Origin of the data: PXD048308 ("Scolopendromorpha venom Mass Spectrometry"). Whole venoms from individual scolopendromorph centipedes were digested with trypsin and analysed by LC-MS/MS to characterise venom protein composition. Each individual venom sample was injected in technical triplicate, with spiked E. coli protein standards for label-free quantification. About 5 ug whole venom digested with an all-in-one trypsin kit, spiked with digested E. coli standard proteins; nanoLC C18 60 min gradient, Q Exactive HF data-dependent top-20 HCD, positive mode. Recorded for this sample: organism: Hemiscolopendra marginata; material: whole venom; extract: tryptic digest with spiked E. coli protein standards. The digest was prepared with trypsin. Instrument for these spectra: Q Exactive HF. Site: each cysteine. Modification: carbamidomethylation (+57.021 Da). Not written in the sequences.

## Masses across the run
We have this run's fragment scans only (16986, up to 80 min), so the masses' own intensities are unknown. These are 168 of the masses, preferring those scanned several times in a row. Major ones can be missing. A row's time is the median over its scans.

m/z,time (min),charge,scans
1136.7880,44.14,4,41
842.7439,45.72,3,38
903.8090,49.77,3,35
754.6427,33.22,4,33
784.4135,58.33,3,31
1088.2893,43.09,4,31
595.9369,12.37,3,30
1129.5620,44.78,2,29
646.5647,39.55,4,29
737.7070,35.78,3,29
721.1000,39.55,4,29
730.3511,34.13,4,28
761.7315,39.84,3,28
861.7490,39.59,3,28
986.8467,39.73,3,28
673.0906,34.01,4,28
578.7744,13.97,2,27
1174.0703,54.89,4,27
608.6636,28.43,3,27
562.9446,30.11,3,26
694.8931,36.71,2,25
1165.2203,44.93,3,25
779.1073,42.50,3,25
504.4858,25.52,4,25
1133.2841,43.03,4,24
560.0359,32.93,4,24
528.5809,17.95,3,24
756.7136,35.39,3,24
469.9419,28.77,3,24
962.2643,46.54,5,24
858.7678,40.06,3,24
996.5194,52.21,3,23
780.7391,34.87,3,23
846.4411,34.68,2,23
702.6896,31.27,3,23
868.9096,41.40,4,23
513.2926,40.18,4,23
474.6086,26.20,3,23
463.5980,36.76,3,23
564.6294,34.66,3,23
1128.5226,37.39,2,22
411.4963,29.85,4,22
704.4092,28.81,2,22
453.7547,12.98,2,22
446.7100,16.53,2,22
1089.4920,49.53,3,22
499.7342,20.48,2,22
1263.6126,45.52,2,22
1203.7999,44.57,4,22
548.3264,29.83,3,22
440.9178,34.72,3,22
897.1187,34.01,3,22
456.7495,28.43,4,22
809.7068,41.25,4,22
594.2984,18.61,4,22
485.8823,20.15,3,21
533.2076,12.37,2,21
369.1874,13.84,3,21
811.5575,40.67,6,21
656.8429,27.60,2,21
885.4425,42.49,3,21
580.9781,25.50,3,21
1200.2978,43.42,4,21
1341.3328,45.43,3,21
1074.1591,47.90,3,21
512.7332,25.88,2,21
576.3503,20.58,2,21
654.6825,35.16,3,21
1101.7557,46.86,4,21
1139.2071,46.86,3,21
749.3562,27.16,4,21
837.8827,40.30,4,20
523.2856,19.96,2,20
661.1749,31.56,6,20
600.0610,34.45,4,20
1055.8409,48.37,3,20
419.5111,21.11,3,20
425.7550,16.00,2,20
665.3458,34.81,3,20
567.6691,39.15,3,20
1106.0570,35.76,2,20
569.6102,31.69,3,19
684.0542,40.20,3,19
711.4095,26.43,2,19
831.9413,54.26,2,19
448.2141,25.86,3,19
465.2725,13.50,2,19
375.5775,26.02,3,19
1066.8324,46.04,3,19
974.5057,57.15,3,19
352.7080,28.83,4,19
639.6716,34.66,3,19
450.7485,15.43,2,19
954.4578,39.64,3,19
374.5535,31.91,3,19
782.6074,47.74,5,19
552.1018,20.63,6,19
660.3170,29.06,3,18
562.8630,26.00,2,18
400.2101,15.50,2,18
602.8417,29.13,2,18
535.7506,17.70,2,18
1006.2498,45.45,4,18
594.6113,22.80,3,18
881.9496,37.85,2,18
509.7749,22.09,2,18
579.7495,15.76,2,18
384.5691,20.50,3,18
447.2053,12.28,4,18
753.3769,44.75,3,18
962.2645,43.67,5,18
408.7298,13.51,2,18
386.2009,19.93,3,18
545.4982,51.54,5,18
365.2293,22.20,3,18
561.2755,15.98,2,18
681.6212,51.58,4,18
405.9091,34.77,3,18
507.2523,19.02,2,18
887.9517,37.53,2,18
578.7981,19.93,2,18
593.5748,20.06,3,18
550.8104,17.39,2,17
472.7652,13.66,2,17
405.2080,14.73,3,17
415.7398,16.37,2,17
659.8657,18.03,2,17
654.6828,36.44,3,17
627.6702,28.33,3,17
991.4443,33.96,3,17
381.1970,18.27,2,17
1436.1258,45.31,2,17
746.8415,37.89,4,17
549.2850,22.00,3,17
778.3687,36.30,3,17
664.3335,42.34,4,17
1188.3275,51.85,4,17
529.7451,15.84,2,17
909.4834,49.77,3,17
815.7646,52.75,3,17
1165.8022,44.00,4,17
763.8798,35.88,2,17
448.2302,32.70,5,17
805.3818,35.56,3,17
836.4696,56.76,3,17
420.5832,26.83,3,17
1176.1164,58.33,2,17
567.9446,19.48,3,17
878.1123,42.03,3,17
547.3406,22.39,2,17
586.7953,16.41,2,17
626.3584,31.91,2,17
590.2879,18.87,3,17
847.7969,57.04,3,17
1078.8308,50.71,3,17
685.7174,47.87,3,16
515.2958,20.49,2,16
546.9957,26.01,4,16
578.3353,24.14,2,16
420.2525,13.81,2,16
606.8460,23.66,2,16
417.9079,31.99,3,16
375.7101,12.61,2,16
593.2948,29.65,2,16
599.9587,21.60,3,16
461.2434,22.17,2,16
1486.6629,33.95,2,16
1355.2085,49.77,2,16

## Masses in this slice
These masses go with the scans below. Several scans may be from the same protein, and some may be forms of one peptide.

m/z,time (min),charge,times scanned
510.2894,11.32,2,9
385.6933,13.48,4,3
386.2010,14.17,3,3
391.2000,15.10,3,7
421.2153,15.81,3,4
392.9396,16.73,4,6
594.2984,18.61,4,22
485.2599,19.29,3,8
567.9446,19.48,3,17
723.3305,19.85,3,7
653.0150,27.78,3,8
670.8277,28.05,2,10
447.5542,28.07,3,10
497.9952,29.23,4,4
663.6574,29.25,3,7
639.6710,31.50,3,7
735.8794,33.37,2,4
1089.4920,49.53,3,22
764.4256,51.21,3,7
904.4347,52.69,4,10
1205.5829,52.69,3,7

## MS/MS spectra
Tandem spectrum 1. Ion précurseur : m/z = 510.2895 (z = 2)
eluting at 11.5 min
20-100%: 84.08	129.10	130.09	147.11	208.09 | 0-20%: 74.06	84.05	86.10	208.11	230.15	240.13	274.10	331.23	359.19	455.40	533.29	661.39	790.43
Identified fragments:
147.11	y1
331.23	y3
533.29	y5
661.39	y6
790.43	y7
230.15	b2
359.19	b3
129.10	y1-18
130.09	y1-17
74.06	a1
274.10	internal-SDA
84.05	imm. E-18
84.08	imm. K-17
86.10	imm. L/I
Candidates:
#1 TKEKSDAIK (secure, 99%)
Source protein: Venom Protein (A0A646QC78, Hemiscolopendra marginata)

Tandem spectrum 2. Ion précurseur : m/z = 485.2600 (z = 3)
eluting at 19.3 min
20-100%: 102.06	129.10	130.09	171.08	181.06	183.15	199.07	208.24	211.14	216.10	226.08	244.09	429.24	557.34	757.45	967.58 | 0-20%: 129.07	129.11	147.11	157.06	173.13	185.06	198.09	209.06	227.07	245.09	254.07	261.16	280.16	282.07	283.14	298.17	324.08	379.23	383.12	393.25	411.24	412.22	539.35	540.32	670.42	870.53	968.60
Identified fragments:
147.11	y1
261.16	y2
429.24	y4
557.34	y5
670.42	y6
757.45	y7
379.23	y7^2
870.53	y8
967.58	y9
244.09	b2
129.10	y1-18
130.09	y1-17
412.22	y4-17
540.32	y5-17
226.08	b2-18
227.07	b2-17
216.10	a2
183.15	internal-PL-28
211.14	internal-PL
280.16	internal-PLS-18
283.14	internal-PAN
298.17	internal-PLS
102.06	imm. E
Candidates:
#1 NENEPLSIKPANK (secure, 99%)
Source protein: Venom protein (A0A646QEL4, Hemiscolopendra marginata)

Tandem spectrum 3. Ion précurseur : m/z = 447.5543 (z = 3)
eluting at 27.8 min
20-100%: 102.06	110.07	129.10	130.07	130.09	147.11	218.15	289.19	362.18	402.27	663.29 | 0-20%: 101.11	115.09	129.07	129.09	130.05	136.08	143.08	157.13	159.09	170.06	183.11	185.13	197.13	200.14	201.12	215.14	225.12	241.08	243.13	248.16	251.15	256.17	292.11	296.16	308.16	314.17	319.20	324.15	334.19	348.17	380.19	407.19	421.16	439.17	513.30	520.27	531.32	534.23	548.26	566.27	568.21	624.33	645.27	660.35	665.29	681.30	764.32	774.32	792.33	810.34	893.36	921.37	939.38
Identified fragments:
147.11	y1
218.15	y2
289.19	y3
402.27	y4
531.32	y5
660.35	y6
243.13	b2
380.19	b3
566.27	b4
681.30	b5
810.34	b6
939.38	b7
129.10	y1-18
130.09	y1-17
200.14	y2-18
201.12	y2-17
513.30	y5-18
225.12	b2-18
362.18	b3-18
548.26	b4-18
663.29	b5-18
792.33	b6-18
921.37	b7-18
102.06	a1
215.14	a2
115.09	internal-AA-28
143.08	internal-AA
157.13	internal-IA-28
185.13	internal-IA
251.15	internal-LH
256.17	internal-IAA
296.16	internal-EIA-18
314.17	internal-EIA
324.15	internal-HW
439.17	internal-HWD
101.11	imm. K
110.07	imm. H
159.09	imm. W
Candidates:
#1 ELHWDEEIAAK (secure, 99%)
Source protein: Cysteine-rich venom protein (A0A646QFR5, Hemiscolopendra marginata)

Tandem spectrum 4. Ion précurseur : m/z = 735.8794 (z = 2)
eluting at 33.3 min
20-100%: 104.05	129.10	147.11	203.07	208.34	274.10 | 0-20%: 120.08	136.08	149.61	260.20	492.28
Identified fragments:
147.11	y1
260.20	y2
492.28	y4
203.07	b2
274.10	b3
129.10	y1-18
104.05	imm. M
120.08	imm. F
Candidates:
#1 SDAIKTTFDTMLK (probable, 90%)
Source protein: Venom Protein (A0A646QC78, Hemiscolopendra marginata)

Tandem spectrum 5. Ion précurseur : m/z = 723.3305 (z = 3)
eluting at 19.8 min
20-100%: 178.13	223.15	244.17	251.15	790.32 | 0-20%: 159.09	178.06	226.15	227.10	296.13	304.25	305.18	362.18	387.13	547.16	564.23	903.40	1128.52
Identified fragments:
244.17	y2
564.23	y4
790.32	y6
903.40	y7
251.15	b2
226.15	y2-18
362.18	b3-18
296.13	b5-17^2
223.15	a2
227.10	internal-PE
387.13	internal-PEC
547.16	internal-PECC
Candidates:
#1 HLENNRCNQVLPECCPK (probable, 90%)
Source protein: SLPTX10 (A0A646QDC3, Hemiscolopendra marginata)

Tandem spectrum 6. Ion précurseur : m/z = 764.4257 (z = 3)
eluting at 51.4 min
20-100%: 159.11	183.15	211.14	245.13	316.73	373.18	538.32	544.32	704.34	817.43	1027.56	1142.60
Identified fragments:
544.32	y4
704.34	y5
817.43	y6
1027.56	y8
1142.60	y9
159.11	a2
183.15	internal-PL-28
211.14	internal-PL
245.13	internal-PF
373.18	internal-PFQ
Candidates:
#1 SVPFQPAPLLVDPLLCQQLR (probable, 90%)
Source protein: Cysteine-rich venom protein (A0A646QDZ8, Hemiscolopendra marginata)

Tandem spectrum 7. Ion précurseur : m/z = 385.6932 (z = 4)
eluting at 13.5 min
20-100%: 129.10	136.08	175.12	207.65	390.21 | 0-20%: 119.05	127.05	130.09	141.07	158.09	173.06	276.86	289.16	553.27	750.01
Identified fragments:
175.12	y1
289.16	y2
390.21	y3
553.27	y4
173.06	b2
158.09	y1-17
136.08	imm. Y
Candidates:
#1 GDK(ac)LAESMLYTNR (favoured, 80%)
Source protein: SLPTX10 (SLPTX10, A0A4D5RA37, Scolopendra viridis), if the peptide is right

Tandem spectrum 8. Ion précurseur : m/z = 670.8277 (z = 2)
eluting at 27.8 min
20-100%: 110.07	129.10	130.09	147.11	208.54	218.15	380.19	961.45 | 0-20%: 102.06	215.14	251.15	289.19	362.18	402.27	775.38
The same neutral mass as scan 3, in a different charge state and at about the same time. The peaks in common include scan 3's b3, y1, y2, y3 and y4.
Identified fragments:
147.11	y1
218.15	y2
289.19	y3
402.27	y4
775.38	y7
380.19	b3
129.10	y1-18
130.09	y1-17
362.18	b3-18
102.06	a1
215.14	a2
251.15	internal-LH
110.07	imm. H
Candidates:
#1 ELHWDEEIAAK (secure, 99%)
Source protein: Cysteine-rich venom protein (A0A646QFR5, Hemiscolopendra marginata)

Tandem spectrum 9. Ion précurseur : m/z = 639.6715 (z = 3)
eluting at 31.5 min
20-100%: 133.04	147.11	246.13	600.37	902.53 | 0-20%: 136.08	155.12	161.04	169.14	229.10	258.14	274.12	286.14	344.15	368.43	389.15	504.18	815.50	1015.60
Identified fragments: -
Candidates: none found

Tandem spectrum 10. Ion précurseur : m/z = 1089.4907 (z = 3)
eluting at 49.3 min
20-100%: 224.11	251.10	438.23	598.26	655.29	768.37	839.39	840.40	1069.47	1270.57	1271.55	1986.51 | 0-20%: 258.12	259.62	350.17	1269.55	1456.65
Identified fragments:
438.23	y4
598.26	y5
655.29	y6
768.37	y7
839.39	y8
1269.55	y12
251.10	b2
350.17	b3
258.12	internal-WA
Candidates:
#1 SYVSQWETGHYTQMLWAETEALGCGYAK (uncertain, 60%)
Source protein: Cysteine-rich venom protein (A0A646QFR5, Hemiscolopendra marginata), if the peptide is right

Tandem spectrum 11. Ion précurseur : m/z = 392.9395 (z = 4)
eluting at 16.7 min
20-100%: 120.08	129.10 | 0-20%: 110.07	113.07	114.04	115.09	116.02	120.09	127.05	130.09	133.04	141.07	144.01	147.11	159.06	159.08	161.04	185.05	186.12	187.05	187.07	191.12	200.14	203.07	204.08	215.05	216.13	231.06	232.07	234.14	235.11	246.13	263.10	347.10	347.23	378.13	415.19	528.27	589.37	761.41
Identified fragments:
147.11	y1
234.14	y2
347.23	y3
589.37	y6
761.41	y8
232.07	b2
347.10	b3
129.10	y1-18
130.09	y1-17
216.13	y2-18
133.04	a1
204.08	a2
378.13	internal-DDF
120.08	imm. F
Candidates:
#1 CADDFAKGDGGKISK (secure, 99%)
Source protein: SLPTX15 (A0A646QEE0, Hemiscolopendra marginata)

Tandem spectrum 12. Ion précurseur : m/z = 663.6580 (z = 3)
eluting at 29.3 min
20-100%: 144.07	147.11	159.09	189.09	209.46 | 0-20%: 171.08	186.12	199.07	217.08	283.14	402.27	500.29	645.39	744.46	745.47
Identified fragments:
147.11	y1
402.27	y4
645.39	y6
744.46	y7
217.08	b2
199.07	b2-18
189.09	a2
186.12	internal-GK
159.09	imm. W
Candidates:
#1 DTDGKYYDTWVDKGVVK (probable, 90%)
Source protein: Venom Protein (A0A646QC78, Hemiscolopendra marginata)

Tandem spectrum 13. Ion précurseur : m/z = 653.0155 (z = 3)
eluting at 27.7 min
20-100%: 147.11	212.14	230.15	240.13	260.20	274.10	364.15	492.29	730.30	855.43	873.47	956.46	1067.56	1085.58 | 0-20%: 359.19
Relative to scan 4, this peptide measures about 486.28 Da heavier. Shared peaks include scan 4's y1, y2 and y4.
Identified fragments:
147.11	y1
260.20	y2
492.29	y4
855.43	y7
230.15	b2
359.19	b3
873.47	b8
212.14	b2-18
1085.58	b10-17
274.10	internal-SDA
364.15	internal-TFD
Candidates:
#1 TKEKSDAIKTTFDTMLK (secure, 99%)
Source protein: Venom Protein (A0A646QC78, Hemiscolopendra marginata)

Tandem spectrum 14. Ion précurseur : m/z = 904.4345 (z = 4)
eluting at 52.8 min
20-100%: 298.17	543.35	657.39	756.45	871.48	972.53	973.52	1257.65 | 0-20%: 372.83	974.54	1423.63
Identified fragments:
543.35	y5
657.39	y6
756.45	y7
871.48	y8
972.53	y9
1257.65	y12
298.17	internal-PLS
Candidates:
#1 LGENVYAGSYPDPLSTAASDWYGEVTDVNPSIVK (uncertain, 60%)
Source protein: Cysteine-rich venom protein (A0A646QFR5, Hemiscolopendra marginata), if the peptide is right

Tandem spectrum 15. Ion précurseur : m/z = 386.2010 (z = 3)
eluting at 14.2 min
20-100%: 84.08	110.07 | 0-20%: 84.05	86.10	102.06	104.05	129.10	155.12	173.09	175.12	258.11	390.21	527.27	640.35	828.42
Identified fragments:
175.12	y1
390.21	y3
527.27	y4
640.35	y5
828.42	y7
258.11	internal-AEG
84.05	imm. E-18
84.08	imm. K-17
86.10	imm. L/I
102.06	imm. E
104.05	imm. M
110.07	imm. H
Candidates:
#1 KAEGMLHTNR (favoured, 75%)

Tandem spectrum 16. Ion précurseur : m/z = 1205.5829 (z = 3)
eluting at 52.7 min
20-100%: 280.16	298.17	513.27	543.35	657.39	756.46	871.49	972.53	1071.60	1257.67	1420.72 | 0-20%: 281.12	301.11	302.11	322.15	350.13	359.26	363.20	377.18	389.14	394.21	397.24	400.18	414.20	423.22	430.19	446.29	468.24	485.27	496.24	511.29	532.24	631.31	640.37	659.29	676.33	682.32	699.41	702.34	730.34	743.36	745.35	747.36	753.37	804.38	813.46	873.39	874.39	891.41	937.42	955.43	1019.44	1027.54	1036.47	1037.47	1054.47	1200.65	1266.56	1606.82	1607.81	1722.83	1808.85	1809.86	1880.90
Identified fragments:
359.26	y3
446.29	y4
543.35	y5
657.39	y6
756.46	y7
871.49	y8
972.53	y9
1071.60	y10
1200.65	y11
1257.67	y12
1420.72	y13
1606.82	y14
1808.85	y16
1722.83	y32^2
414.20	b4
513.27	b5
676.33	b6
747.36	b7
804.38	b8
891.41	b9
1054.47	b10
1266.56	b12
640.37	y6-17
702.34	y13-17^2
496.24	b5-17
730.34	b7-17
874.39	b9-17
1036.47	b10-18
1037.47	b10-17
485.27	a5
280.16	internal-PLS-18
298.17	internal-PLS
301.11	internal-GEN
302.11	internal-DW
350.13	internal-YGE
377.18	internal-NVY
389.14	internal-SDW
397.24	internal-PSIV
400.18	internal-GENV
423.22	internal-PDPL
430.19	internal-TDVN
1607.81	y14 M+1
1809.86	y16 M+1
Candidates:
#1 LGENVYAGSYPDPLSTAASDWYGEVTDVNPSIVK (secure, 99%)
Source protein: Cysteine-rich venom protein (A0A646QFR5, Hemiscolopendra marginata)

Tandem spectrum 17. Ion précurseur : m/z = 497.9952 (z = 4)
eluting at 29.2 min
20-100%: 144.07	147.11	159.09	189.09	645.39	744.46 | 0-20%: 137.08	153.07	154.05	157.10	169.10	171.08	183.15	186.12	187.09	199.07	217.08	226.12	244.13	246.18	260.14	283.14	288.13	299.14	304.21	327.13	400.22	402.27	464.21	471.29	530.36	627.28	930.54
The same neutral mass as scan 12, at another charge and at about the same time. The peaks in common include scan 12's b2, y1, y4, y6 and y7.
Identified fragments:
147.11	y1
246.18	y2
402.27	y4
530.36	y5
645.39	y6
744.46	y7
930.54	y8
217.08	b2
199.07	b2-18
189.09	a2
157.10	internal-GV
186.12	internal-GK
244.13	internal-DK
260.14	internal-TW-28
288.13	internal-TW
299.14	internal-YY-28
327.13	internal-YY
400.22	internal-VDKG
464.21	internal-DGKY
159.09	imm. W
Candidates:
#1 DTDGKYYDTWVDKGVVK (secure, 99%)
Source protein: Venom Protein (A0A646QC78, Hemiscolopendra marginata)

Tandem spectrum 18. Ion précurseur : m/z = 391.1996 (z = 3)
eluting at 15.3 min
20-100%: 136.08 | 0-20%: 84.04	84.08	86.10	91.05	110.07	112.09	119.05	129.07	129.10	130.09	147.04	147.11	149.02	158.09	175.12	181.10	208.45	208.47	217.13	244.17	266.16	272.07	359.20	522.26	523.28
Identified fragments: -
Candidates: unidentified

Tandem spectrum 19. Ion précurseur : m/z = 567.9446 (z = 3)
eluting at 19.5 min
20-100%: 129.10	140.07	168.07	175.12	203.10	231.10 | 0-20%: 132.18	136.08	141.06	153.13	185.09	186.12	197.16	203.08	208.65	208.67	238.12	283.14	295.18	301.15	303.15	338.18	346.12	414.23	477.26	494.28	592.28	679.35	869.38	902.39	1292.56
Identified fragments: -
Candidates: no peptide assigned

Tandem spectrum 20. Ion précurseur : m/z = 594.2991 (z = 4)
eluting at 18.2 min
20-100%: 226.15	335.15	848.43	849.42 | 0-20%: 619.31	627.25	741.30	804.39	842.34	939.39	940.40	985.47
Identified fragments:
335.15	y2
627.25	y4
741.30	y5
842.34	y6
939.39	y7
619.31	b5
848.43	b7
985.47	b8
226.15	internal-PK
940.40	y7 M+1
Candidates:
#1 GRIEYTQHPKPKPTNYECR (probable, 90%)
Source protein: SLPTX15 (A0A646QEE0, Hemiscolopendra marginata)

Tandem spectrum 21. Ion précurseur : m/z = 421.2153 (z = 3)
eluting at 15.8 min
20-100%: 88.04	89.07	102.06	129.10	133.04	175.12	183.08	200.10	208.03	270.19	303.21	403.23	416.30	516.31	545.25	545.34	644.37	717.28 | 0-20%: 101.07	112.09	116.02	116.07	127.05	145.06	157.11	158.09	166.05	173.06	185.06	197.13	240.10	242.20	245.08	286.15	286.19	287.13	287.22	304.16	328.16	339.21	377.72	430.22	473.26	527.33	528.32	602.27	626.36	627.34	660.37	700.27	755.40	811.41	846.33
Identified fragments:
175.12	y1
303.21	y2
416.30	y3
545.34	y4
660.37	y5
270.19	b2
430.22	b3
545.25	b4
602.27	b5
157.11	y1-18
158.09	y1-17
286.19	y2-17
527.33	y4-18
700.27	b6-17
242.20	a2
88.04	imm. D
102.06	imm. E
112.09	imm. R-17
133.04	imm. C(cam)
Candidates:
#1 RICDGDELKR (secure, 99%)
Source protein: Venom protein (A0A646QJ12, Hemiscolopendra marginata)

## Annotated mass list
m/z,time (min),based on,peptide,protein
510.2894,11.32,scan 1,TKEKSDAIK,Venom Protein (A0A646QC78)
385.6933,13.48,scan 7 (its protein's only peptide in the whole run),GDK(ac)LAESMLYTNR (uncertain),"SLPTX10, if the peptide is right (rests on one peptide)"
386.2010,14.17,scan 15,KAEGMLHTNR (uncertain),-
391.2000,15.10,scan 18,unassigned,-
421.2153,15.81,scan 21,RICDGDELKR,Venom protein (A0A646QJ12)
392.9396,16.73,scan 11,CADDFAKGDGGKISK,SLPTX15 (A0A646QEE0)
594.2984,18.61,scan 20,GRIEYTQHPKPKPTNYECR,SLPTX15 (A0A646QEE0)
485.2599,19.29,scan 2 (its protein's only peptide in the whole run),NENEPLSIKPANK,Venom protein (A0A646QEL4) (rests on one peptide)
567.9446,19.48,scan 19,unassigned,-
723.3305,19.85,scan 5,HLENNRCNQVLPECCPK,SLPTX10 (A0A646QDC3)
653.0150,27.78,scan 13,TKEKSDAIKTTFDTMLK,Venom Protein (A0A646QC78)
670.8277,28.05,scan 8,ELHWDEEIAAK,Cysteine-rich venom protein (A0A646QFR5)
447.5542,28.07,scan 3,ELHWDEEIAAK,Cysteine-rich venom protein (A0A646QFR5)
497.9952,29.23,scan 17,DTDGKYYDTWVDKGVVK,Venom Protein (A0A646QC78)
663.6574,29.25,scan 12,DTDGKYYDTWVDKGVVK,Venom Protein (A0A646QC78)
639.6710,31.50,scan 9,unassigned,-
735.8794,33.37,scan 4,SDAIKTTFDTMLK,Venom Protein (A0A646QC78)
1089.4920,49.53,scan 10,SYVSQWETGHYTQMLWAETEALGCGYAK (uncertain),"Cysteine-rich venom protein (A0A646QFR5), if the peptide is right"
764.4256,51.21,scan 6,SVPFQPAPLLVDPLLCQQLR,Cysteine-rich venom protein (A0A646QDZ8)
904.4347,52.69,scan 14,LGENVYAGSYPDPLSTAASDWYGEVTDVNPSIVK (uncertain),"Cysteine-rich venom protein (A0A646QFR5), if the peptide is right"
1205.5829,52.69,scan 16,LGENVYAGSYPDPLSTAASDWYGEVTDVNPSIVK,Cysteine-rich venom protein (A0A646QFR5)

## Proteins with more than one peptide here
- Scans 1, 4, 12, 13 and 17: 4 peptides of Venom Protein (A0A646QC78, Hemiscolopendra marginata). These scans cover residues 101-117 and 153-169 of its 188 residues.
- Scans 3, 8 and 16: 2 peptides of Cysteine-rich venom protein (A0A646QFR5, Hemiscolopendra marginata). These scans cover residues 67-77 and 103-136 of its 211 residues. Scans 10 and 14 may belong here too.
- Scans 11 and 20: 2 peptides of SLPTX15 (A0A646QEE0, Hemiscolopendra marginata). These scans cover residues 24-42 and 45-59 of its 74 residues.